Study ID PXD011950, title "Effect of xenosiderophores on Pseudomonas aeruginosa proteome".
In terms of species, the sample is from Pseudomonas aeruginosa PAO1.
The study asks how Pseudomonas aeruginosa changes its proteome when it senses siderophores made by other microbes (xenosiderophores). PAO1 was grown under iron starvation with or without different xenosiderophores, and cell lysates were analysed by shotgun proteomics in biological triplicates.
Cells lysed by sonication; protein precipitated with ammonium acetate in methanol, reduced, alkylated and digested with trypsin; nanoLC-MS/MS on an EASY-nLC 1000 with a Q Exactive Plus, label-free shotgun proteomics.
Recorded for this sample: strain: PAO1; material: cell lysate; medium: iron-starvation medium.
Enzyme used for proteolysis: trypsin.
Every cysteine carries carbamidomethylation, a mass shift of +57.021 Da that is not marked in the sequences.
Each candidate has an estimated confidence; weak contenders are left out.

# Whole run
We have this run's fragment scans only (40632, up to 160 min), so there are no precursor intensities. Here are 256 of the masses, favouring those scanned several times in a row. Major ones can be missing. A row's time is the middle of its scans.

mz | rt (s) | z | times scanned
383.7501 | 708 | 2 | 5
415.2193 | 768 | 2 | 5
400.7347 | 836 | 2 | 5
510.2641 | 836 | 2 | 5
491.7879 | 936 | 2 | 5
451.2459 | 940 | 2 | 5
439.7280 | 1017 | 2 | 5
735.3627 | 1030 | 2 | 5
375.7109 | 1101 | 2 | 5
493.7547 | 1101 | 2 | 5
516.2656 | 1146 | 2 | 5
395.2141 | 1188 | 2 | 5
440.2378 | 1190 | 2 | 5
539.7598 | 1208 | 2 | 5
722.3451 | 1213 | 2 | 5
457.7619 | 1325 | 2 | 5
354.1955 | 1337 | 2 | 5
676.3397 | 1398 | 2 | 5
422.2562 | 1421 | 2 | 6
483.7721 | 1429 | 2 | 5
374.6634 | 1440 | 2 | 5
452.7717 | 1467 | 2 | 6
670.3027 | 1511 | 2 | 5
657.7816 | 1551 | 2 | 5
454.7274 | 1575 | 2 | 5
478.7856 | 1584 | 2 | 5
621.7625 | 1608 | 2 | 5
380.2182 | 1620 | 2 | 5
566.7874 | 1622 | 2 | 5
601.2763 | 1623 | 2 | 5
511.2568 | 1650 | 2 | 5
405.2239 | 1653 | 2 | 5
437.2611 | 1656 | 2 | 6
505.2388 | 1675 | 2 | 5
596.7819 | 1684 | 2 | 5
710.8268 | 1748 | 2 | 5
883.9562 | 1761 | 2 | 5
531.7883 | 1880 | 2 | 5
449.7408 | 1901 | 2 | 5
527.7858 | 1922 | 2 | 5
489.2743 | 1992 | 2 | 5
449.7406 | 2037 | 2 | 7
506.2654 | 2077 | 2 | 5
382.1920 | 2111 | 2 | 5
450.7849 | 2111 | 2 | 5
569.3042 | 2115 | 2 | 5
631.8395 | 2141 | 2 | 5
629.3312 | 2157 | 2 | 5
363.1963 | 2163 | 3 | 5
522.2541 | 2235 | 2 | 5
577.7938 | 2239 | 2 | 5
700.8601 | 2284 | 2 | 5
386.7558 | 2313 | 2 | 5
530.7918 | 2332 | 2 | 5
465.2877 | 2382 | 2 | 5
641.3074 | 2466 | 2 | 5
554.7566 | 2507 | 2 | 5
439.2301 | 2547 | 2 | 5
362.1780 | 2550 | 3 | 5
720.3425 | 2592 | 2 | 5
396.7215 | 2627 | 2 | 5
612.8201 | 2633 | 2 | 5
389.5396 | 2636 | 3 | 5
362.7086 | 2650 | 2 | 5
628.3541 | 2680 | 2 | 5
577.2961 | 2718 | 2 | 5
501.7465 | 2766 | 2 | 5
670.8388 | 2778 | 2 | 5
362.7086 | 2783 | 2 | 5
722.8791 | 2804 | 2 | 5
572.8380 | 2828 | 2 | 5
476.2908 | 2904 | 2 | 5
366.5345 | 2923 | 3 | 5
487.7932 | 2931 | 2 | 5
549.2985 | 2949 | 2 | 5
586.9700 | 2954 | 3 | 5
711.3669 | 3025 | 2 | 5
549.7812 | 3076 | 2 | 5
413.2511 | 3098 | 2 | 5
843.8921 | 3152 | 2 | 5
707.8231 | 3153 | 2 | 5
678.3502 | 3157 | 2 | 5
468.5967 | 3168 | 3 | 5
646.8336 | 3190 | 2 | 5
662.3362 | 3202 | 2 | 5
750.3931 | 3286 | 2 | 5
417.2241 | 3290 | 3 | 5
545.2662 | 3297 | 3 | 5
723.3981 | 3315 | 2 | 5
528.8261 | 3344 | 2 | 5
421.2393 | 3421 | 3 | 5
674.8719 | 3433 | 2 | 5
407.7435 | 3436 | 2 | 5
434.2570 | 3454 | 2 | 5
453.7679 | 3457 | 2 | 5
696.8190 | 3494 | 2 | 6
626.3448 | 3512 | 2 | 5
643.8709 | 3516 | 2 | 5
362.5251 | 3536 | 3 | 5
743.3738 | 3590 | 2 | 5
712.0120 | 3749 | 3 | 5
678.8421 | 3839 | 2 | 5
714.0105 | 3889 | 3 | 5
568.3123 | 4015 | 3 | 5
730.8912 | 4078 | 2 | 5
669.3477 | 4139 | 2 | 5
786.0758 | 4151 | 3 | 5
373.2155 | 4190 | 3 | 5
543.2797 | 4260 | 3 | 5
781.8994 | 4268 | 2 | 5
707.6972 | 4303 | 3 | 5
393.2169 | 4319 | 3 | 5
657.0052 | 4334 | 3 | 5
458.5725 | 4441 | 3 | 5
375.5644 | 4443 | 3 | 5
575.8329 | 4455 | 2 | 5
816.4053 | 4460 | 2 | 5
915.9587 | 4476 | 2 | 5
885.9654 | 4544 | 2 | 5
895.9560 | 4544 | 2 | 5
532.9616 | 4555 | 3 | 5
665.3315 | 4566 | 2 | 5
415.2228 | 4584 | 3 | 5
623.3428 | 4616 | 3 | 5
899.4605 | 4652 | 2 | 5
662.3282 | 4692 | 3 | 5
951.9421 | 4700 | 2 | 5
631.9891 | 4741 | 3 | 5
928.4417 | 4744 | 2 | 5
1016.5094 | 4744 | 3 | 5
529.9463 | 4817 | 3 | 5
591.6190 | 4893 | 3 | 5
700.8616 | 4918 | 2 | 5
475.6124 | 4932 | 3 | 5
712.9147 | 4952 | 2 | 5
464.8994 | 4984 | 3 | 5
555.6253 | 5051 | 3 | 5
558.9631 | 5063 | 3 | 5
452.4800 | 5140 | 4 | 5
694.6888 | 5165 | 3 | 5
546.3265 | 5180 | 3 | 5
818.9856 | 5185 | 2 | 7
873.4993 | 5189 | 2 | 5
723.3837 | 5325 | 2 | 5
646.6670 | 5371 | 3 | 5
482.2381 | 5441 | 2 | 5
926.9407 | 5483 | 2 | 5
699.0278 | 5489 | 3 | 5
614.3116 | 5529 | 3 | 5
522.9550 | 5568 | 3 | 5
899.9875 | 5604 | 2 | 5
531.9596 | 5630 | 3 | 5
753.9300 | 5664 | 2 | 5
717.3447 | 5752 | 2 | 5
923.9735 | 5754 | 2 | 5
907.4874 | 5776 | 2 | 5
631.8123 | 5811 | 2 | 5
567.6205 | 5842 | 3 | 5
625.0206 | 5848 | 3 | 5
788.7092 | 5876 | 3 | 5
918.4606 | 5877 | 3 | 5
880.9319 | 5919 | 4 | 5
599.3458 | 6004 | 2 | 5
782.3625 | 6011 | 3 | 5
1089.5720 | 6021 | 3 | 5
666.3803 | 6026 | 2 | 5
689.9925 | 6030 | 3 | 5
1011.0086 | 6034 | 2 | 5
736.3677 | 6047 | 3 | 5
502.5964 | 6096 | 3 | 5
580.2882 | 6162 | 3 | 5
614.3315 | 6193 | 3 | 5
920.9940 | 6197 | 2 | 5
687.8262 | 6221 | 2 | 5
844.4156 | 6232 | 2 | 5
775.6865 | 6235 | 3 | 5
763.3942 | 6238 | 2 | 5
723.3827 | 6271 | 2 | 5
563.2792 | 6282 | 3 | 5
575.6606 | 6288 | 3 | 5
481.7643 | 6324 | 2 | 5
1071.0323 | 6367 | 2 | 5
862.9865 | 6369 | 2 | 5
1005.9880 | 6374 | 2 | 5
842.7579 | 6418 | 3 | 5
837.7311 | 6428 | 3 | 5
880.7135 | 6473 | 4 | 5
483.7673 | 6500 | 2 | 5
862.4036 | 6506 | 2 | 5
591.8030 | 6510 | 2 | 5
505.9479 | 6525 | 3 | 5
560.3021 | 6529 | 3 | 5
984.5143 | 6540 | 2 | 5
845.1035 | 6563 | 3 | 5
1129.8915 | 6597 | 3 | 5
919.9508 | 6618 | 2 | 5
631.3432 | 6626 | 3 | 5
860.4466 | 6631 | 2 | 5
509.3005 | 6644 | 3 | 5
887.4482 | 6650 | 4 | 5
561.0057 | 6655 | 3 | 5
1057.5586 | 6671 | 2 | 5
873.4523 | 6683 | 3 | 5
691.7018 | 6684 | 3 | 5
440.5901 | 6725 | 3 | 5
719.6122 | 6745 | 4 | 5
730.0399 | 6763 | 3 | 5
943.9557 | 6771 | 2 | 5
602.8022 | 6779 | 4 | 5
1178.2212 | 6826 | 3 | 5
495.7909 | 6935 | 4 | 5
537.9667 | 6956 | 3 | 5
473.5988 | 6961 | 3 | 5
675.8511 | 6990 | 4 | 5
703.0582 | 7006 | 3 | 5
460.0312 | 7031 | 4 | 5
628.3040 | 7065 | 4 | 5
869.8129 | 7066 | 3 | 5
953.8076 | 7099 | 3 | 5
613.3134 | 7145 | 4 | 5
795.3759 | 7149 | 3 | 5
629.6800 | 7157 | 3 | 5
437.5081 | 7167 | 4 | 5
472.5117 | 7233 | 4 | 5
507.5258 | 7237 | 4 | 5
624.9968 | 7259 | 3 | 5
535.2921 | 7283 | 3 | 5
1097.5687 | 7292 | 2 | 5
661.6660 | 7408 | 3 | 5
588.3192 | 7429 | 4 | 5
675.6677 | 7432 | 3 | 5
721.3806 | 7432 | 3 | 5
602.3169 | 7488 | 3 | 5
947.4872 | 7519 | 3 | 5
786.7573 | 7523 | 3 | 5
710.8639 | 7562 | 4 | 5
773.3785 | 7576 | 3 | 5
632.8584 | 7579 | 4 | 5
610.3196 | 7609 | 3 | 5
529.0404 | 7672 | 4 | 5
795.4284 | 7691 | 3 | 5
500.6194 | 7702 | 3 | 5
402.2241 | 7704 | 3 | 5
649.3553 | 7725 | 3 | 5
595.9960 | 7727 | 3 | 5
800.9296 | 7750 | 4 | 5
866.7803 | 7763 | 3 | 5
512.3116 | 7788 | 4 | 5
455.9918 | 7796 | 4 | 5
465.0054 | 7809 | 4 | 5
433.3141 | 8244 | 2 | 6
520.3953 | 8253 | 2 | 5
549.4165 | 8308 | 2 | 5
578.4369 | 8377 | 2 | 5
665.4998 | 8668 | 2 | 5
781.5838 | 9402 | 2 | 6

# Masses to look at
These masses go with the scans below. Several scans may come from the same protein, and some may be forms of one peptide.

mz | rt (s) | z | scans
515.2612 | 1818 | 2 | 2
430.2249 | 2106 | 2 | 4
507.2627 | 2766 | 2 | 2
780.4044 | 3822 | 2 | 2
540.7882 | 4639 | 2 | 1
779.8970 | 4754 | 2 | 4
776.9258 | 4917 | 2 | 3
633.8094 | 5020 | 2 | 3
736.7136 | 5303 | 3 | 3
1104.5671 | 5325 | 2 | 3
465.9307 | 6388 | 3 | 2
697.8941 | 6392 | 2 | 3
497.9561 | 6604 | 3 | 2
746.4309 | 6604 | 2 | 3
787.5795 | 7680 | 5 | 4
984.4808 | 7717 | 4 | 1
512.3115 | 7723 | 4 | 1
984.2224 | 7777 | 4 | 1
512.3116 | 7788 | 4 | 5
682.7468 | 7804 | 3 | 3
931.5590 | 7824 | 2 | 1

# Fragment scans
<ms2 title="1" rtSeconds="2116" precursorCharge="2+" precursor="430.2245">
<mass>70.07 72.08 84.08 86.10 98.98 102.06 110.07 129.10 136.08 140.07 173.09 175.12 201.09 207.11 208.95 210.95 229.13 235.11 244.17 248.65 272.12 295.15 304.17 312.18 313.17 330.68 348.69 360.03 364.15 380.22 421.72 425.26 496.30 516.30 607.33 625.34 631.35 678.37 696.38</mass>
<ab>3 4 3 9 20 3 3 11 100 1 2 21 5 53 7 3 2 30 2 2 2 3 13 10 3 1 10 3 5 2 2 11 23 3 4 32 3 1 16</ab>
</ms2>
Best match: YAEALHR
How sure: secure, 99%
Not ruled out: -
Fragment annotation: 136.08 immonium Y; 207.11 a2; 625.34 y5; 235.11 b2; 496.30 y4; 175.12 y1; 696.38 y6; 304.17 y5-H2O 2+; 425.26 y3; 348.69 y6 2+; 312.18 y2; 86.10 immonium L/I; 201.09 AE internal; 364.15 b3; 607.33 y5-H2O; 313.17 y5 2+; 110.07 immonium H; 102.06 immonium E; 295.15 y2-NH3; 272.12 AEA internal; 173.09 AE-CO internal; 248.65 y4 2+; 678.37 y6-H2O

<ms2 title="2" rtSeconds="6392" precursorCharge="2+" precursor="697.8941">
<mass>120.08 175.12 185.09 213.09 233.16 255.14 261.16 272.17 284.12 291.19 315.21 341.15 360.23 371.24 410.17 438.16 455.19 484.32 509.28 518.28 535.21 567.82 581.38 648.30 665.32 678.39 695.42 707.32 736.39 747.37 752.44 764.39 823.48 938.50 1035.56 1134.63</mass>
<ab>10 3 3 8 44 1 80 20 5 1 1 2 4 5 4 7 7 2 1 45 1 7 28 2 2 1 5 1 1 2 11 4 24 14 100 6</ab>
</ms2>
Best match: LFVPDAGNPLVPR
How sure: secure, 99%
Not ruled out: -
Fragment annotation: 1035.56 y10; 261.16 b2; 518.28 y10 2+; 233.16 a2; 581.38 y5; 823.48 y8; 272.17 y2; 938.50 y9; 752.44 y7; 120.08 immonium F; 213.09 PD internal; 567.82 y11 2+; 455.19 PDAGN internal; 1134.63 y11; 284.12 PDA internal; 371.24 y3; 695.42 y6; 360.23 b3; 185.09 PD-CO internal; 175.12 y1; 341.15 PDAG internal; 484.32 y4; 678.39 y6-NH3; 255.14 y2-NH3; 509.28 y10-H2O 2+

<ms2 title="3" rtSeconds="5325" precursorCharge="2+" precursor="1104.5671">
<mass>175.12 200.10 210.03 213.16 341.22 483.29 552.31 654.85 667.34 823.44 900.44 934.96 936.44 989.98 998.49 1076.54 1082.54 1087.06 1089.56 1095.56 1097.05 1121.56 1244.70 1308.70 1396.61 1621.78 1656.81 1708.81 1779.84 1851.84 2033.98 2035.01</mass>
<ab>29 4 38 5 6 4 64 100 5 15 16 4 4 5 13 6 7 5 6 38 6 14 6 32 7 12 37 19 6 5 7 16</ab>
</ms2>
Best match: VLQAASGSADAVSVERDTLYR
How sure: probable, 90%
Not ruled out: -
Fragment annotation: 654.85 y11 2+; 552.31 y4; 1095.56 precursor-H2O 2+; 1656.81 b17; 1308.70 y11; 175.12 y1; 1708.81 y16-NH3; 900.44 b10; 823.44 y6; 1121.56 y9-NH3; 998.49 y19 2+; 1621.78 y15-NH3; 341.22 b3; 1779.84 y17-NH3; 989.98 y19-NH3 2+; 667.34 y5; 213.16 b2; 483.29 b5; 200.10 QA internal

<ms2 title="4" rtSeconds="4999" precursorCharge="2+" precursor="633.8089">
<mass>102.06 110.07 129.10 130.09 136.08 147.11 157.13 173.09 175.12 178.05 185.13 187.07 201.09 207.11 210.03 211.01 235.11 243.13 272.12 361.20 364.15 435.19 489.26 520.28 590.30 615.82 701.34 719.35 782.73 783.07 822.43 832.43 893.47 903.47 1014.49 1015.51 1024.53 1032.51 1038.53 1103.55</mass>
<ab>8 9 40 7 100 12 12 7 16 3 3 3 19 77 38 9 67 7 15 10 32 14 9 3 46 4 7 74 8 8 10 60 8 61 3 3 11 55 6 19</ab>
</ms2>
Best match: YAEALETQWR
How sure: secure, 99%
Not ruled out: -
Fragment annotation: 136.08 immonium Y; 207.11 a2; 719.35 y5; 235.11 b2; 903.47 y7; 832.43 y6; 1032.51 y8; 590.30 y4; 364.15 b3; 1103.55 y9; 201.09 AE internal; 175.12 y1; 272.12 AEA internal; 435.19 b4; 157.13 AL-CO internal; 361.20 y2; 489.26 y3; 102.06 immonium E; 173.09 AE-CO internal; 243.13 LE internal; 701.34 y5-H2O; 185.13 AL internal

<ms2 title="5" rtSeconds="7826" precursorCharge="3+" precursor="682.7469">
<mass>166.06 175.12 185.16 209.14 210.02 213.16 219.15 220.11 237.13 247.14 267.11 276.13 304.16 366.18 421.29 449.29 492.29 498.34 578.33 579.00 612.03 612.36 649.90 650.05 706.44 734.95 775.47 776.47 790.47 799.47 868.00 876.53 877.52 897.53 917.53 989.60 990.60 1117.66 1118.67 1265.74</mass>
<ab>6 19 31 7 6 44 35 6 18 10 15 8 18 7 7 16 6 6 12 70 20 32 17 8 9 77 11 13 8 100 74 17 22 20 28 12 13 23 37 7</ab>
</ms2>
Best match: VLVHEGLGTLLPYRPLLR
How sure: probable, 90%
Not ruled out: -
Fragment annotation: 799.47 y14 2+; 734.95 y13 2+; 868.00 y15 2+; 579.00 y15 3+; 213.16 b2; 612.36 y16 3+ M+1; 185.16 a2; 917.53 y16 2+; 612.03 y16 3+; 897.53 y7-NH3; 175.12 y1; 237.13 VH internal; 649.90 y11 2+; 449.29 b4; 267.11 HE internal; 578.33 b5; 706.44 y12 2+; 790.47 y14-H2O 2+; 366.18 VHE internal; 421.29 a4; 209.14 VH-CO internal; 498.34 y4

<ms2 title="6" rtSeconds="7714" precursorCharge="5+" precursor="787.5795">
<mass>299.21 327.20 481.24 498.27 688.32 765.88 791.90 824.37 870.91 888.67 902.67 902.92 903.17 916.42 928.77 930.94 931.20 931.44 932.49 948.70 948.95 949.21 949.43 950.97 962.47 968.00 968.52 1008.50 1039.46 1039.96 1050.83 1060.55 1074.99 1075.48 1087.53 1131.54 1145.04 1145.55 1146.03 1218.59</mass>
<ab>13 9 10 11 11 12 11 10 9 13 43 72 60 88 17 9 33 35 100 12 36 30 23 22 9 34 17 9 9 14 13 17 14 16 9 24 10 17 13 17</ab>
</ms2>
Best match: AAALGACGIHEVPGGHFDCLGEALAQSLSKPMPEEASR
How sure: probable, 90%
Not ruled out: -
Fragment annotation: 916.42 y8; 1131.54 y10; 950.97 y18 2+; 1145.55 y21 2+ M+1; 928.77 y26 3+; 1146.03 b23 2+; 299.21 a4; 765.88 y14 2+; 688.32 y6; 1145.04 y21 2+; 1087.53 y20 2+; 327.20 b4

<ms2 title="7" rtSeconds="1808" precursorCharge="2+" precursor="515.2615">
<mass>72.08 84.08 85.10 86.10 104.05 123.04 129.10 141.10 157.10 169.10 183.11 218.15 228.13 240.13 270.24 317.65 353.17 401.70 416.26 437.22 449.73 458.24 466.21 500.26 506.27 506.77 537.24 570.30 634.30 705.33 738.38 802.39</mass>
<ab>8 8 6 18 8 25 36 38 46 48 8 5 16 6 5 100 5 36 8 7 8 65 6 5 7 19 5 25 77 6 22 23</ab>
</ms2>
Best match: GVAPAPAGM[+15.9949]SR
How sure: secure, 99%
Not ruled out: -
Fragment annotation: 317.65 y6 2+; 634.30 y6; 169.10 AP internal; 157.10 b2; 141.10 AP-CO internal; 401.70 y8 2+; 129.10 a2; 570.30 y6-CH4SO; 802.39 y8; 738.38 y8-CH4SO; 228.13 b3; 72.08 immonium V; 104.05 immonium M; 437.22 y9 2+; 705.33 y7; 240.13 APA internal; 466.21 y4; 537.24 y5; 353.17 y7 2+

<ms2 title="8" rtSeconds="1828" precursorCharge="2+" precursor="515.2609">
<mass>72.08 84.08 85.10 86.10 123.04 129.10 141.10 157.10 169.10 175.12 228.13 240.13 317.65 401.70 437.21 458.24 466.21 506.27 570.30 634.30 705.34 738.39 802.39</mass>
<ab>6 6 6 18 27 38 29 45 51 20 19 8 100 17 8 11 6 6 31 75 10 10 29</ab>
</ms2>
The same precursor as scan 7 and at about the same time. Shared peaks include that scan's b3, y4, y6, y6 2+, y7, y8, y8 2+ and y9 2+.
Best match: GVAPAPAGM[+15.9949]SR
How sure: secure, 99%
Not ruled out: -
Fragment annotation: 317.65 y6 2+; 634.30 y6; 169.10 AP internal; 157.10 b2; 129.10 a2; 570.30 y6-CH4SO; 141.10 AP-CO internal; 802.39 y8; 175.12 y1; 228.13 b3; 401.70 y8 2+; 705.34 y7; 738.39 y8-CH4SO; 240.13 APA internal; 437.21 y9 2+; 466.21 y4; 72.08 immonium V

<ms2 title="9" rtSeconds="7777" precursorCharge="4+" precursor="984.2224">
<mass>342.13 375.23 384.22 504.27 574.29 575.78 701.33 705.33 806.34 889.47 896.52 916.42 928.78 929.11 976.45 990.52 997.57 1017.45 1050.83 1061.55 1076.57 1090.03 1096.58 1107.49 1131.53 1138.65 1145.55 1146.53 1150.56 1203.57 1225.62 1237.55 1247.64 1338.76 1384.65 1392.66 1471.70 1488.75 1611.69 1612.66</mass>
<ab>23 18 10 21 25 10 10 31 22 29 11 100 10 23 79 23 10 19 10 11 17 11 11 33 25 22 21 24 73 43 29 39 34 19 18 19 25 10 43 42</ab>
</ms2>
The same neutral mass as scan 6, in a different charge state. The peaks in common include scan 6's y8, y10 and y26 3+.
Best match: AAALGACGIHEVPGGHFDCLGEALAQSLSKPMPEEASR
How sure: uncertain, 60%
Not ruled out: -
Fragment annotation: 916.42 y8; 1150.56 b12; 1247.64 b13; 1131.53 y10; 929.11 y26 3+ M+1; 1017.45 b20 2+; 1392.66 y26 2+; 575.78 b12 2+; 928.78 y26 3+; 384.22 b5

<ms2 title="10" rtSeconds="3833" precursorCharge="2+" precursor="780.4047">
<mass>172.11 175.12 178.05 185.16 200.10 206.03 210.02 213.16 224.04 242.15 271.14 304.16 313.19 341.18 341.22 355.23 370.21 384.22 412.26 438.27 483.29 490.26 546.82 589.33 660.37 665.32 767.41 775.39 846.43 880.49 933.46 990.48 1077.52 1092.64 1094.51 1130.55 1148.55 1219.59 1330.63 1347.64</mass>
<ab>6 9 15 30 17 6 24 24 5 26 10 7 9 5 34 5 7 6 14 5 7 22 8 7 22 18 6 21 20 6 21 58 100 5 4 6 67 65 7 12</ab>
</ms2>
Relative to scan 3, this peptide measures about 648.32 Da lighter. Recurring here: that scan's b2, b3, b5 and y1. Moved by the same mass: that scan's y11 to 660.37 (y6 here).
Best match: VLQAASGSADAVSVER
How sure: secure, 99%
Not ruled out: -
Fragment annotation: 1077.52 y11; 1148.55 y12; 1219.59 y13; 990.48 y10; 341.22 b3; 185.16 a2; 242.15 LQ internal; 213.16 b2; 490.26 y4; 660.37 y6; 775.39 y7; 933.46 y9; 846.43 y8; 665.32 y14-H2O 2+; 200.10 QA internal; 412.26 b4; 1347.64 y14; 271.14 QAA internal; 175.12 y1; 313.19 LQA internal; 589.33 y5; 1330.63 y14-NH3; 483.29 b5; 304.16 y2; 767.41 b9-H2O; 172.11 QA-CO internal; 384.22 LQAA internal; 1130.55 y12-H2O

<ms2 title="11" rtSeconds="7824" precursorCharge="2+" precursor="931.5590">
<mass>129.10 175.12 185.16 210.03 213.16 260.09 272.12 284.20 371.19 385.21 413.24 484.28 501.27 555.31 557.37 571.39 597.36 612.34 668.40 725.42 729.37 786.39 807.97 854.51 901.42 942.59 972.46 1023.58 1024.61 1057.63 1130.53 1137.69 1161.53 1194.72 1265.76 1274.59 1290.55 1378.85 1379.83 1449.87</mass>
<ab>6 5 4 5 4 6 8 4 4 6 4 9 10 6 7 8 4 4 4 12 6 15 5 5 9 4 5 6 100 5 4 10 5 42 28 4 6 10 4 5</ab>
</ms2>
Best match: LVAEALAGLPGLADLVALR
How sure: secure, 99%
Not ruled out: -
Fragment annotation: 1024.61 y10; 1194.72 y12; 1265.76 y13; 725.42 b8; 1137.69 y11; 1378.85 y14; 484.28 b5; 272.12 AEA internal; 571.39 y5; 385.21 AEAL internal; 175.12 y1; 1449.87 y15; 597.36 b6; 213.16 b2; 284.20 b3; 668.40 b7; 371.19 VAEA internal; 185.16 a2; 413.24 b4

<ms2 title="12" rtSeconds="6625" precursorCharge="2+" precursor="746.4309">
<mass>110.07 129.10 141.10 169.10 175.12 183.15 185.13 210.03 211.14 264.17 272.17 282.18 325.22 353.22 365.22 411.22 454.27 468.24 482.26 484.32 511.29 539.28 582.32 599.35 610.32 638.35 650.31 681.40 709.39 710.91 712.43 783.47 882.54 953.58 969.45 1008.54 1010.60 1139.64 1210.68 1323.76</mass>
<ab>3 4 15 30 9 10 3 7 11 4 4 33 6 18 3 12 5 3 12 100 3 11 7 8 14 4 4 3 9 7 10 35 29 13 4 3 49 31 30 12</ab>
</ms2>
Best match: APLAEGAVALDPLVR
How sure: secure, 99%
Not ruled out: -
Fragment annotation: 484.32 y4; 1010.60 y10; 783.47 y7; 282.18 b3; 1139.64 y11; 1210.68 y12; 169.10 b2; 882.54 y8; 353.22 b4; 141.10 a2; 610.32 b7; 953.58 y9; 1323.76 y13; 411.22 PLAE internal; 482.26 b5; 211.14 PL internal; 539.28 b6; 712.43 y6; 183.15 PL-CO internal; 175.12 y1; 709.39 b8; 599.35 y5; 710.91 y14 2+; 582.32 y5-NH3; 325.22 a4; 454.27 a5; 264.17 b3-H2O; 511.29 a6; 185.13 LA internal; 468.24 PLAEG internal; 1008.54 b11; 681.40 a8

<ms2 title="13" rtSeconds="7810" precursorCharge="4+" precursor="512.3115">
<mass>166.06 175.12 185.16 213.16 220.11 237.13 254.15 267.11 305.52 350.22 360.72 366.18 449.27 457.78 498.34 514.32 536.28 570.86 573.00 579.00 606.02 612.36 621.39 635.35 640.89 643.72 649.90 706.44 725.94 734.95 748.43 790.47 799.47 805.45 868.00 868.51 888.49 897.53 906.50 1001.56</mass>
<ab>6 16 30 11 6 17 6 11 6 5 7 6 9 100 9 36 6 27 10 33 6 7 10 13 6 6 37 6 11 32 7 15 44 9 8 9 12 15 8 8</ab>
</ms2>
The same neutral mass as scan 5, in a different charge state and at about the same time. The peaks in common include scan 5's y1, y4, y11 2+, y12 2+, y13 2+, y14 2+, y15 2+ and y15 3+.
Best match: VLVHEGLGTLLPYRPLLR
How sure: secure, 99%
Not ruled out: -
Fragment annotation: 457.78 y7 2+; 799.47 y14 2+; 649.90 y11 2+; 514.32 y8 2+; 579.00 y15 3+; 734.95 y13 2+; 185.16 a2; 570.86 y9 2+; 237.13 VH internal; 175.12 y1; 790.47 y14-H2O 2+; 897.53 y7-NH3; 635.35 b6; 888.49 b9-H2O; 725.94 y13-H2O 2+; 213.16 b2; 267.11 HE internal; 621.39 y10 2+; 868.51 y15 2+ M+1; 498.34 y4; 805.45 b8; 449.27 y7-NH3 2+; 868.00 y15 2+; 906.50 b9; 748.43 b7; 305.52 y7 3+; 706.44 y12 2+; 640.89 y11-H2O 2+; 366.18 VHE internal; 350.22 LVH internal

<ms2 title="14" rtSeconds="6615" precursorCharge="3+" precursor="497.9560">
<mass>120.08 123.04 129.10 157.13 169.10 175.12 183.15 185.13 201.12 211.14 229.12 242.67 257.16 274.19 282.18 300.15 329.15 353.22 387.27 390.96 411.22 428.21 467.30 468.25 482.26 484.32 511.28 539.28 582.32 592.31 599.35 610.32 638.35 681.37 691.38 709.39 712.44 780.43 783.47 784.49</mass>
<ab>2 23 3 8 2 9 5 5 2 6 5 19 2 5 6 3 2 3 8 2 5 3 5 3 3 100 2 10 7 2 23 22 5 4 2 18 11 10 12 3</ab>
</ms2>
Same neutral mass as scan 12, in a different charge state and at about the same time. Shared peaks include scan 12's b6, b7, b8, y1, y4, y5, y6 and y7.
Best match: APLAEGAVALDPLVR
How sure: secure, 99%
Not ruled out: -
Fragment annotation: 484.32 y4; 599.35 y5; 610.32 b7; 242.67 y4 2+; 709.39 b8; 783.47 y7; 712.44 y6; 539.28 b6; 780.43 b9; 175.12 y1; 387.27 y3; 157.13 LA-CO internal; 582.32 y5-NH3; 211.14 PL internal; 282.18 b3; 229.12 LD internal; 411.22 PLAE internal; 185.13 LA internal; 274.19 y2; 467.30 y4-NH3; 183.15 PL-CO internal; 468.25 PLAEG internal; 353.22 b4; 482.26 b5; 511.28 a6; 169.10 b2; 257.16 y2-NH3; 592.31 b7-H2O; 201.12 LD-CO internal; 329.15 AEGA internal; 691.38 b8-H2O

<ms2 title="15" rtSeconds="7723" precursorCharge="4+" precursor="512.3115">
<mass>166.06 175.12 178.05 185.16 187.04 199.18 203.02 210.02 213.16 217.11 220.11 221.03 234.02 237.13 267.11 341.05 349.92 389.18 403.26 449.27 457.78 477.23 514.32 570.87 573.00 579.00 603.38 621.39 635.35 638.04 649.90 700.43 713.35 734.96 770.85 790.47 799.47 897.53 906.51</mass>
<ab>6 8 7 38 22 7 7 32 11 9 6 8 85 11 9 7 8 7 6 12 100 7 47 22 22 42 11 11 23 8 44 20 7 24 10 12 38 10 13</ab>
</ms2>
Same precursor as scan 13. Recurring here: that scan's y7 2+, y8 2+, y9 2+, y10 2+, y11 2+, y13 2+, y14 2+ and y15 3+.
Best match: VLVHEGLGTLLPYRPLLR
How sure: secure, 99%
Not ruled out: -
Fragment annotation: 457.78 y7 2+; 514.32 y8 2+; 649.90 y11 2+; 579.00 y15 3+; 185.16 a2; 799.47 y14 2+; 734.96 y13 2+; 635.35 b6; 570.87 y9 2+; 906.51 b9; 449.27 y7-NH3 2+; 790.47 y14-H2O 2+; 237.13 VH internal; 621.39 y10 2+; 213.16 b2; 897.53 y7-NH3; 267.11 HE internal; 175.12 y1

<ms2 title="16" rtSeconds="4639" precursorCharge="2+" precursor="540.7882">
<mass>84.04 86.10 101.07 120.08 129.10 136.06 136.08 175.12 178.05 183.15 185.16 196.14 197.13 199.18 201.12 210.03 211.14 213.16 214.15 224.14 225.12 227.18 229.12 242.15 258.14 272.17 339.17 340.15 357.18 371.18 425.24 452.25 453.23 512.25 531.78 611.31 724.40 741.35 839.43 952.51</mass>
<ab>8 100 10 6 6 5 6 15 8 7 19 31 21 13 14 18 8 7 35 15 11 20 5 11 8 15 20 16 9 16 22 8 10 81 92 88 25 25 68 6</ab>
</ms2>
Best match: QLDIVSSYR
How sure: secure, 99%
Not ruled out: -
Fragment annotation: 86.10 immonium L/I; 531.78 precursor-H2O 2+; 611.31 y5; 512.25 y4; 839.43 y7; 214.15 a2; 724.40 y6; 339.17 b3-H2O; 185.16 IV-CO internal; 340.15 b3-NH3; 175.12 y1; 224.14 b2-H2O; 201.12 LD-CO internal; 225.12 b2-NH3; 242.15 b2; 453.23 b4-NH3; 101.07 a1; 357.18 b3; 84.04 immonium Q-NH3; 452.25 b4-H2O; 213.16 IV internal; 952.51 y8; 136.08 immonium Y; 229.12 LD internal

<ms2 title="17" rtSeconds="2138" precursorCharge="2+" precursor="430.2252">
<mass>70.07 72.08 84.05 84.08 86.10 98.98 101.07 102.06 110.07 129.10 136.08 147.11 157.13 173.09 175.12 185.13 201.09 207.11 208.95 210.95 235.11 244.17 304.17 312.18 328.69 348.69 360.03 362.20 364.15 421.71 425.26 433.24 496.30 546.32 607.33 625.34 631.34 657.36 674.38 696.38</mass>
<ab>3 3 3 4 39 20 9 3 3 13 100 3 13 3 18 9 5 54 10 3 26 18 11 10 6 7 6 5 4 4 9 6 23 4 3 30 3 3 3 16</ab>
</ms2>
Same precursor as scan 1 and at about the same time. Shared peaks include that scan's b3, y1, y2, y3, y4, y5, y6 and y6 2+.
Best match: YAEALHR
How sure: secure, 99%
Not ruled out: -
Fragment annotation: 136.08 immonium Y; 207.11 a2; 86.10 immonium L/I; 625.34 y5; 235.11 b2; 496.30 y4; 175.12 y1; 696.38 y6; 157.13 AL-CO internal; 304.17 y5-H2O 2+; 312.18 y2; 425.26 y3; 185.13 AL internal; 348.69 y6 2+; 201.09 AE internal; 364.15 b3; 421.71 precursor-NH3 2+; 607.33 y5-H2O; 110.07 immonium H; 173.09 AE-CO internal; 84.05 immonium E-H2O; 102.06 immonium E

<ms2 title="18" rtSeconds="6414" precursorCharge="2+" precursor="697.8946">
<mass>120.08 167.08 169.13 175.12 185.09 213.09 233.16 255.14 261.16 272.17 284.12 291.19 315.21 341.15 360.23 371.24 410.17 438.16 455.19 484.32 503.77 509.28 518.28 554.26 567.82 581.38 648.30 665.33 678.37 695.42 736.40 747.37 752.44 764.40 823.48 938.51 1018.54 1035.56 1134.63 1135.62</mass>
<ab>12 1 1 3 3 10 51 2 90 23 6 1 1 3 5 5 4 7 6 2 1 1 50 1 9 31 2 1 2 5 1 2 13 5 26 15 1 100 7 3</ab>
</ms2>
Same precursor as scan 2 and at about the same time. The peaks in common include scan 2's y6, y7, y8, y9, y10, y10 2+, y11 and y11 2+.
Best match: LFVPDAGNPLVPR
How sure: secure, 99%
Not ruled out: -
Fragment annotation: 1035.56 y10; 261.16 b2; 233.16 a2; 518.28 y10 2+; 581.38 y5; 823.48 y8; 272.17 y2; 938.51 y9; 752.44 y7; 120.08 immonium F; 213.09 PD internal; 567.82 y11 2+; 1134.63 y11; 284.12 PDA internal; 455.19 PDAGN internal; 371.24 y3; 695.42 y6; 360.23 b3; 185.09 PD-CO internal; 175.12 y1; 341.15 PDAG internal; 255.14 y2-NH3; 484.32 y4; 1018.54 y10-NH3; 509.28 y10-H2O 2+

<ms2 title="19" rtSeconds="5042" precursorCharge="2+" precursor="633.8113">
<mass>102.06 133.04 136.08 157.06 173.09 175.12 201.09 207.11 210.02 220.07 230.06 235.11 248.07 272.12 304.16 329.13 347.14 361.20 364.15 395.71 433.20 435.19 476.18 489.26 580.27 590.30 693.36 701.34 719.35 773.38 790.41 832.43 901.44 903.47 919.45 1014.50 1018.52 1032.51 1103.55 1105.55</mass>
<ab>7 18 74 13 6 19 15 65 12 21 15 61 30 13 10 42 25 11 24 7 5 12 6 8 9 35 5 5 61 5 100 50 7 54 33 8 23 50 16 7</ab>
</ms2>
Same precursor as scan 4. Recurring here: scan 4's y2, y3, y4, y5, y6, y7, y8 and y9.
Best match: YAEALETQWR
How sure: secure, 99%
Not ruled out: -
Fragment annotation: 136.08 immonium Y; 207.11 a2; 719.35 y5; 235.11 b2; 903.47 y7; 832.43 y6; 1032.51 y8; 590.30 y4; 364.15 b3; 175.12 y1; 1103.55 y9; 201.09 AE internal; 272.12 AEA internal; 435.19 b4; 361.20 y2; 1014.50 y8-H2O; 489.26 y3; 102.06 immonium E; 173.09 AE-CO internal; 701.34 y5-H2O
Probably co-isolated: CSVEPLFEER (2+, m/z 633.30): 248.07 b2; 304.16 y2; 347.14 b3; 433.20 y3; 476.18 b4; 580.27 y4; 693.36 y5; 790.41 y6; 919.45 y7; 1018.52 y8; 1105.55 y9

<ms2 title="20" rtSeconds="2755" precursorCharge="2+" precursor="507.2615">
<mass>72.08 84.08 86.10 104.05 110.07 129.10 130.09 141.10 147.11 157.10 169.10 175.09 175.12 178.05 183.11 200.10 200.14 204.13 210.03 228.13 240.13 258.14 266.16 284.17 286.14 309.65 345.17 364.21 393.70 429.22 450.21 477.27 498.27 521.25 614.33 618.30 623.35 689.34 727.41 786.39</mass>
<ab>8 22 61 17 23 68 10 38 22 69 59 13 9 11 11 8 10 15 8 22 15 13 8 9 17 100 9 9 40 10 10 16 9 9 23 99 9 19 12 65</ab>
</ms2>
Compared with scan 8, this peptide measures about 16.00 Da lighter. Recurring here: scan 8's b2, b3 and y1. Moved by the same mass, divided by the ion's charge: scan 8's y4 to 450.21, y6 to 618.30, y6 2+ to 309.65, y7 to 689.34, y8 to 786.39.
Best match: GVAPAPAGMSR
How sure: secure, 99%
Not ruled out: -
Fragment annotation: 309.65 y6 2+; 618.30 y6; 157.10 b2; 129.10 a2; 786.39 y8; 169.10 AP internal; 393.70 y8 2+; 141.10 AP-CO internal; 228.13 b3; 689.34 y7; 104.05 immonium M; 240.13 APA internal; 429.22 y9 2+; 200.14 a3; 450.21 y4; 521.25 y5; 345.17 y7 2+; 175.12 y1; 72.08 immonium V

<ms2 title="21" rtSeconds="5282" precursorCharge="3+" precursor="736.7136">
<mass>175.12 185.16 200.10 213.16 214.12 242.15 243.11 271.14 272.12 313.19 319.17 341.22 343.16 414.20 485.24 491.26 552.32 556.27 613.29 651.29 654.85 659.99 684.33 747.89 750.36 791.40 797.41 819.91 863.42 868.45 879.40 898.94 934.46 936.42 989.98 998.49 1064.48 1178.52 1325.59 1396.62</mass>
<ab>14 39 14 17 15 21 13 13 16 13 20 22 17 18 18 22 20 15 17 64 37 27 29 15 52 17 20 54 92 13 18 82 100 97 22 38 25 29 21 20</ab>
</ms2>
Same neutral mass as scan 3, in a different charge state. Shared peaks include scan 3's b2, b3, y1, y4, y11 2+ and y19 2+.
Best match: VLQAASGSADAVSVERDTLYR
How sure: secure, 99%
Not ruled out: -
Fragment annotation: 934.46 y18 2+; 863.42 y16 2+; 898.94 y17 2+; 819.91 y15 2+; 185.16 a2; 998.49 y19 2+; 654.85 y11 2+; 989.98 y19-NH3 2+; 341.22 b3; 242.15 LQ internal; 552.32 y4; 213.16 b2; 791.40 y14 2+; 747.89 y13 2+; 175.12 y1; 200.10 QA internal; 271.14 QAA internal; 313.19 LQA internal

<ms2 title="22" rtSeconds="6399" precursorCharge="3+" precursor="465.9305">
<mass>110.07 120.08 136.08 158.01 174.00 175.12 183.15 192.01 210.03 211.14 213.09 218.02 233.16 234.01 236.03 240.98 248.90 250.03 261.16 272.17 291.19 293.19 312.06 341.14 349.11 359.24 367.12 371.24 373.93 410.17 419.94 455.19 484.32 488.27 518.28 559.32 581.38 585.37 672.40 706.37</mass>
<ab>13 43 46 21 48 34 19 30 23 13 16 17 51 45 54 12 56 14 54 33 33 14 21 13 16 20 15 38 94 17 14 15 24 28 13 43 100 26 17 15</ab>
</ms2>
Best match: LFVPDAGNPLVPR isolated at M+1
How sure: secure, 98%
Not ruled out: -
Fragment annotation: 581.38 y5; 261.16 b2; 233.16 a2; 120.08 immonium F; 371.24 y3; 175.12 y1; 272.17 y2; 291.19 y5 2+; 484.32 y4; 455.19 PDAGN internal; 341.14 PDAG internal; 518.28 y10 2+

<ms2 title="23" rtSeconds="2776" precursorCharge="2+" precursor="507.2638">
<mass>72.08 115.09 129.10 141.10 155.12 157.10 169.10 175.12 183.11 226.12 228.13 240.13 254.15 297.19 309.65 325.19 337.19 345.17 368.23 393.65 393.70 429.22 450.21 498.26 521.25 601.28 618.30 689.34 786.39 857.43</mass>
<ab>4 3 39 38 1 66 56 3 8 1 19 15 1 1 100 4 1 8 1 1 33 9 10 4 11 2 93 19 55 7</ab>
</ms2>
The same precursor as scan 20 and at about the same time. The peaks in common include that scan's y5, y6, y6 2+, y7, y7 2+, y8, y8 2+ and y9 2+.
Best match: GVAPAPAGMSR
How sure: secure, 99%
Not ruled out: -
Fragment annotation: 309.65 y6 2+; 618.30 y6; 157.10 b2; 169.10 AP internal; 786.39 y8; 129.10 a2; 141.10 AP-CO internal; 393.70 y8 2+; 689.34 y7; 228.13 b3; 240.13 APA internal; 521.25 y5; 450.21 y4; 429.22 y9 2+; 345.17 y7 2+; 857.43 y9; 498.26 precursor-H2O 2+; 72.08 immonium V; 325.19 b4; 175.12 y1; 601.28 y6-NH3; 337.19 APAP internal; 297.19 a4; 226.12 PAG internal

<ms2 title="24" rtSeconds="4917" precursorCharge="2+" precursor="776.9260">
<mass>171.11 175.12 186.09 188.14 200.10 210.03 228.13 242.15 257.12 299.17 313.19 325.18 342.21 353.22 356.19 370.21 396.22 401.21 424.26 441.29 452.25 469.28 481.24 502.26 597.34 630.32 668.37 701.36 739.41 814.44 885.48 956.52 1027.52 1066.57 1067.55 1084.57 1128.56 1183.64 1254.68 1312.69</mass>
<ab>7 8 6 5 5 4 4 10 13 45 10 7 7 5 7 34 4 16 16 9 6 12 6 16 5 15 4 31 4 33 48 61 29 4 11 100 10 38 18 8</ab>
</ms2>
Best match: LGQAVQAALAQTPER
How sure: secure, 99%
Not ruled out: -
Fragment annotation: 1084.57 y10; 956.52 y9; 885.48 y8; 299.17 b3; 1183.64 y11; 370.21 b4; 814.44 y7; 701.36 y6; 1254.68 y12; 401.21 y3; 502.26 y4; 630.32 y5; 257.12 GQA internal; 469.28 b5; 1067.55 y10-NH3; 175.12 y1; 356.19 GQAV internal; 342.21 a4; 171.11 b2; 186.09 GQ internal; 452.25 b5-NH3; 597.34 b6; 200.10 QA internal; 668.37 b7; 739.41 b8; 1066.57 y10-H2O; 228.13 VQ internal
Probably co-isolated: LQALTPAQLDEAQR (2+, m/z 777.42): 242.15 b2; 313.19 b3; 1027.52 y9; 1128.56 y10; 1312.69 y12

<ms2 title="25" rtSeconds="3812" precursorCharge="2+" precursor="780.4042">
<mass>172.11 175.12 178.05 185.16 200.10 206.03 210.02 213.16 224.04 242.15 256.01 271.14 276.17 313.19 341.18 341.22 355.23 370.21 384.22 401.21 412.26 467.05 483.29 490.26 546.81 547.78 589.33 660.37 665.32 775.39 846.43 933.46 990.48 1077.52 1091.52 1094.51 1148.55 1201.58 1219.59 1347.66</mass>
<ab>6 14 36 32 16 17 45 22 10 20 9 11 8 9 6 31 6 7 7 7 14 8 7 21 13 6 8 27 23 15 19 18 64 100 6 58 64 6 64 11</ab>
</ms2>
Same precursor as scan 10 and at about the same time. Recurring here: scan 10's y7, y8, y9, y10, y11, y12, y13 and y14.
Best match: VLQAASGSADAVSVER
How sure: secure, 99%
Not ruled out: -
Fragment annotation: 1077.52 y11; 990.48 y10; 1148.55 y12; 1219.59 y13; 185.16 a2; 341.22 b3; 660.37 y6; 665.32 y14-H2O 2+; 213.16 b2; 490.26 y4; 242.15 LQ internal; 846.43 y8; 933.46 y9; 200.10 QA internal; 775.39 y7; 175.12 y1; 412.26 b4; 1347.66 y14; 271.14 QAA internal; 313.19 LQA internal; 589.33 y5; 384.22 LQAA internal; 483.29 b5; 172.11 QA-CO internal; 1201.58 y13-H2O

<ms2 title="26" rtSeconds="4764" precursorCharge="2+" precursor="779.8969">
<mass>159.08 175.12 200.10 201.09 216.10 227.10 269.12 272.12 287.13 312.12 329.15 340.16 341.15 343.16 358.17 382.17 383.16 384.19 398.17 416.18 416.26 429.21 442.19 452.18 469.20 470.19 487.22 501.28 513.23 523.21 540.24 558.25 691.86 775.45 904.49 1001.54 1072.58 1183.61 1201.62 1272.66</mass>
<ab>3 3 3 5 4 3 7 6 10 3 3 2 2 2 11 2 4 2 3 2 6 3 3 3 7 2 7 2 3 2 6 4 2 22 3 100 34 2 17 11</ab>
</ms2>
Best match: ASQAEAPEPYVGALR
How sure: secure, 99%
Not ruled out: -
Fragment annotation: 1001.54 y9; 1072.58 y10; 775.45 y7; 1201.62 y11; 1272.66 y12; 358.17 b4; 287.13 b3; 269.12 b3-H2O; 487.22 b5; 469.20 b5-H2O; 272.12 AEA internal; 540.24 b6-H2O; 416.26 y4; 201.09 AE internal; 558.25 b6; 216.10 SQ internal; 175.12 y1; 904.49 y8; 200.10 QA internal; 329.15 QAE internal; 159.08 b2; 227.10 PE internal; 340.16 b4-H2O; 470.19 b5-NH3; 501.28 y9 2+; 691.86 y13-H2O 2+; 341.15 b4-NH3; 1183.61 y11-H2O; 416.18 SQAE internal

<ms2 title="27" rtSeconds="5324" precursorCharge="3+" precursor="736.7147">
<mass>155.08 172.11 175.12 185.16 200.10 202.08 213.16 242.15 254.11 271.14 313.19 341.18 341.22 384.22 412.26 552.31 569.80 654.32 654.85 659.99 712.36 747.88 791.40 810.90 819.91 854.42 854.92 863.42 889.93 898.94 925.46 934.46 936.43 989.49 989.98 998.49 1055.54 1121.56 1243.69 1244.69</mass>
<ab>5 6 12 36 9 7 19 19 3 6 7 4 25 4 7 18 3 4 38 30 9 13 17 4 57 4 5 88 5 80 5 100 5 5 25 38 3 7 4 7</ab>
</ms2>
The same neutral mass as scan 3, in a different charge state and at about the same time. Shared peaks include that scan's b2, b3, y1, y4, y11 2+ and y19 2+.
Best match: VLQAASGSADAVSVERDTLYR
How sure: secure, 99%
Not ruled out: -
Fragment annotation: 934.46 y18 2+; 863.42 y16 2+; 898.94 y17 2+; 819.91 y15 2+; 998.49 y19 2+; 654.85 y11 2+; 185.16 a2; 989.98 y19-NH3 2+; 341.22 b3; 213.16 b2; 242.15 LQ internal; 552.31 y4; 791.40 y14 2+; 747.88 y13 2+; 175.12 y1; 200.10 QA internal; 712.36 y12 2+; 1121.56 y9-NH3; 313.19 LQA internal; 271.14 QAA internal; 172.11 QA-CO internal; 989.49 y19-H2O 2+; 889.93 y17-H2O 2+; 925.46 y18-H2O 2+; 854.92 y16-NH3 2+; 854.42 y16-H2O 2+; 810.90 y15-H2O 2+; 384.22 LQAA internal; 569.80 y9 2+

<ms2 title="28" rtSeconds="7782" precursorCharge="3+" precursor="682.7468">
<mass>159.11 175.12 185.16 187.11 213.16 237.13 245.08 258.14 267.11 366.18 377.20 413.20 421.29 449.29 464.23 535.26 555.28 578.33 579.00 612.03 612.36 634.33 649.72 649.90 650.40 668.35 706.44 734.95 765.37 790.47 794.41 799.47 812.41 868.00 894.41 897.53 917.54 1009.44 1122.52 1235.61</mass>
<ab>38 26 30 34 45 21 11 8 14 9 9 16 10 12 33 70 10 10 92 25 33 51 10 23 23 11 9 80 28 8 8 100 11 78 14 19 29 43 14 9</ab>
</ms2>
The same precursor as scan 5. The peaks in common include scan 5's y11 2+, y12 2+, y13 2+, y14 2+, y15 2+, y15 3+, y16 2+ and y16 3+.
Best match: VLVHEGLGTLLPYRPLLR
How sure: probable, 90%
Not ruled out: -
Fragment annotation: 799.47 y14 2+; 579.00 y15 3+; 734.95 y13 2+; 868.00 y15 2+; 213.16 b2; 612.36 y16 3+ M+1; 185.16 a2; 917.54 y16 2+; 175.12 y1; 612.03 y16 3+; 650.40 y11 2+ M+1; 649.90 y11 2+; 237.13 VH internal; 897.53 y7-NH3; 267.11 HE internal; 449.29 b4; 578.33 b5; 649.72 y17 3+; 421.29 a4; 706.44 y12 2+; 366.18 VHE internal; 790.47 y14-H2O 2+
Probably co-isolated: SVAPSLDAALLDEMVASMAR (3+, m/z 683.01): 187.11 b2; 258.14 b3; 377.20 y3; 464.23 y4; 535.26 y5; 634.33 y6; 765.37 y7; 812.41 b9; 894.41 y8; 1009.44 y9; 1235.61 y11

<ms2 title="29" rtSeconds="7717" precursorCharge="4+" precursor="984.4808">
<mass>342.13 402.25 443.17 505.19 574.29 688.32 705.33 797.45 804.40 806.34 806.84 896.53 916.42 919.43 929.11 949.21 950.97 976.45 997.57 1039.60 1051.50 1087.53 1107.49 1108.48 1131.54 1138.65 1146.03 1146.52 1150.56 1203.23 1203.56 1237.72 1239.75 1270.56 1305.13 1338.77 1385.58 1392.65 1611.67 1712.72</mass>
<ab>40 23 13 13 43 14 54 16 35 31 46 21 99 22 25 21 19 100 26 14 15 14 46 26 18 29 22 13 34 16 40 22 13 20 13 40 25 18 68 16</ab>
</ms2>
Best match: AAALGACGIHEVPGGHFDCLGEALAQSLSKPMPEEASR isolated at M+1
How sure: uncertain, 60%
Not ruled out: -
Fragment annotation: 916.42 y8; 1203.56 y34 3+ M+1; 1150.56 b12; 1146.03 b23 2+; 950.97 y18 2+; 1392.65 y26 2+; 1131.54 y10; 1203.23 y34 3+; 1051.50 b11; 688.32 y6; 1087.53 y20 2+

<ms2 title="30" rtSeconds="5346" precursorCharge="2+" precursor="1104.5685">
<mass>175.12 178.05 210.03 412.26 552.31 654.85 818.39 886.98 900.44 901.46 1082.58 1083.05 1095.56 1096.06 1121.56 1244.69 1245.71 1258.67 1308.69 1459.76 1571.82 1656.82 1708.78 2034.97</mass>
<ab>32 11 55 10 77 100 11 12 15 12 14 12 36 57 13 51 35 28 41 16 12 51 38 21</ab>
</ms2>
Same neutral mass as scan 27, in a different charge state and at about the same time. Shared peaks include scan 27's y1, y4 and y11 2+.
Best match: VLQAASGSADAVSVERDTLYR
How sure: uncertain, 60%
Not ruled out: -
Fragment annotation: 654.85 y11 2+; 552.31 y4; 1096.06 precursor-NH3 2+; 1656.82 b17; 1308.69 y11; 1095.56 precursor-H2O 2+; 175.12 y1; 900.44 b10; 1121.56 y9-NH3; 412.26 b4

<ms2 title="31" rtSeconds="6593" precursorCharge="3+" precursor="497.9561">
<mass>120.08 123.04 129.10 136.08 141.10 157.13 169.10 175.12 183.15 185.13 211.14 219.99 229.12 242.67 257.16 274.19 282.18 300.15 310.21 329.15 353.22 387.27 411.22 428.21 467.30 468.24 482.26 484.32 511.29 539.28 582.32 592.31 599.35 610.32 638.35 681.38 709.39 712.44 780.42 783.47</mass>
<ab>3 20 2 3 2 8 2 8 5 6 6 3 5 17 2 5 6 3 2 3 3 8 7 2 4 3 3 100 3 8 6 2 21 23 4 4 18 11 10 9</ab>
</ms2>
Same precursor as scan 14 and at about the same time. Recurring here: that scan's y1, y2, y3, y4, y4 2+, y5, y6 and y7.
Best match: APLAEGAVALDPLVR
How sure: secure, 99%
Not ruled out: -
Fragment annotation: 484.32 y4; 610.32 b7; 599.35 y5; 709.39 b8; 242.67 y4 2+; 712.44 y6; 780.42 b9; 783.47 y7; 387.27 y3; 539.28 b6; 157.13 LA-CO internal; 175.12 y1; 411.22 PLAE internal; 582.32 y5-NH3; 185.13 LA internal; 282.18 b3; 211.14 PL internal; 229.12 LD internal; 183.15 PL-CO internal; 274.19 y2; 467.30 y4-NH3; 300.15 ALD internal; 482.26 b5; 329.15 AEGA internal; 353.22 b4; 468.24 PLAEG internal; 511.29 a6; 169.10 b2; 592.31 b7-H2O; 141.10 a2; 257.16 y2-NH3; 310.21 PLV internal

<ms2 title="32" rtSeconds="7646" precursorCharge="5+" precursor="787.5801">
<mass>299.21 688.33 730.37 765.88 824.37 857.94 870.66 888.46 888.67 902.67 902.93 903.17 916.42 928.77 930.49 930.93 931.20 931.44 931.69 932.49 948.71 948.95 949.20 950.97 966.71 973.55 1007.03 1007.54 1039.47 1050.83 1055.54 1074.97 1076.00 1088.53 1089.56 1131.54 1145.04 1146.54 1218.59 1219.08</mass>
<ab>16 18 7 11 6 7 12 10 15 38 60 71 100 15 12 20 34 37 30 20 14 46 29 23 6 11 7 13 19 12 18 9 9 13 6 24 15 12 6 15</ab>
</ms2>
The same precursor as scan 6. Recurring here: that scan's y6, y8, y10, y14 2+, y18 2+, y21 2+ and y26 3+.
Best match: AAALGACGIHEVPGGHFDCLGEALAQSLSKPMPEEASR
How sure: probable, 90%
Not ruled out: -
Fragment annotation: 916.42 y8; 1131.54 y10; 950.97 y18 2+; 688.33 y6; 928.77 y26 3+; 1145.04 y21 2+; 765.88 y14 2+; 730.37 y13 2+; 857.94 y16 2+; 1218.59 y22 2+

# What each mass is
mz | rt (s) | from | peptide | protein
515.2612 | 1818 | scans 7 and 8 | GVAPAPAGM[+15.9949]SR | pchF
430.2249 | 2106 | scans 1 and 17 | YAEALHR | pchF
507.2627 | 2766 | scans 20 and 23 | GVAPAPAGMSR | pchF
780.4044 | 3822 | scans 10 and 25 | VLQAASGSADAVSVER | pchF
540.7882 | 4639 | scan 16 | QLDIVSSYR | pchF
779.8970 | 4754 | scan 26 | ASQAEAPEPYVGALR | pchF
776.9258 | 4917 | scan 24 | LGQAVQAALAQTPER | pchF
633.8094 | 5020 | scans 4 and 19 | YAEALETQWR | pchF
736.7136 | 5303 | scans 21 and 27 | VLQAASGSADAVSVERDTLYR | pchF
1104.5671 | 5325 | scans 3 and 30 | VLQAASGSADAVSVERDTLYR | pchF
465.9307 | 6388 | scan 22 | LFVPDAGNPLVPR isolated at M+1 | pchF
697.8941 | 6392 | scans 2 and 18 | LFVPDAGNPLVPR | pchF
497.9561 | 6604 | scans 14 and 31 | APLAEGAVALDPLVR | pchF
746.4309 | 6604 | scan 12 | APLAEGAVALDPLVR | pchF
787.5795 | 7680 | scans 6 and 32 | AAALGACGIHEVPGGHFDCLGEALAQSLSKPMPEEASR | pchF
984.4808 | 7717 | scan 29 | AAALGACGIHEVPGGHFDCLGEALAQSLSKPMPEEASR isolated at M+1 (uncertain) | pchF, if the peptide is right
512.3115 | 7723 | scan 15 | VLVHEGLGTLLPYRPLLR | pchF
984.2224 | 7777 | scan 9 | AAALGACGIHEVPGGHFDCLGEALAQSLSKPMPEEASR (uncertain) | pchF, if the peptide is right
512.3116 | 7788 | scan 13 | VLVHEGLGTLLPYRPLLR | pchF
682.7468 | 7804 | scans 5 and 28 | VLVHEGLGTLLPYRPLLR | pchF
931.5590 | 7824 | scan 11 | LVAEALAGLPGLADLVALR | pchF

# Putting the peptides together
- Scans 1, 2, 3, 4, 5, 6, 7, 8, 10, 11, 12, 13, 14, 15, 16, 17, 18, 19, 20, 21, 22, 23, 24, 25, 26, 27, 28, 31 and 32: 13 peptides of Pyochelin synthetase PchF (pchF, Q9HWG4). These scans cover residues 1501-1526, 1536-1553, 1588-1594, 1628-1636, 1670-1703, 1706-1726 and 1734-1809 of its 1809 residues. Scans 9, 29 and 30 may belong here too.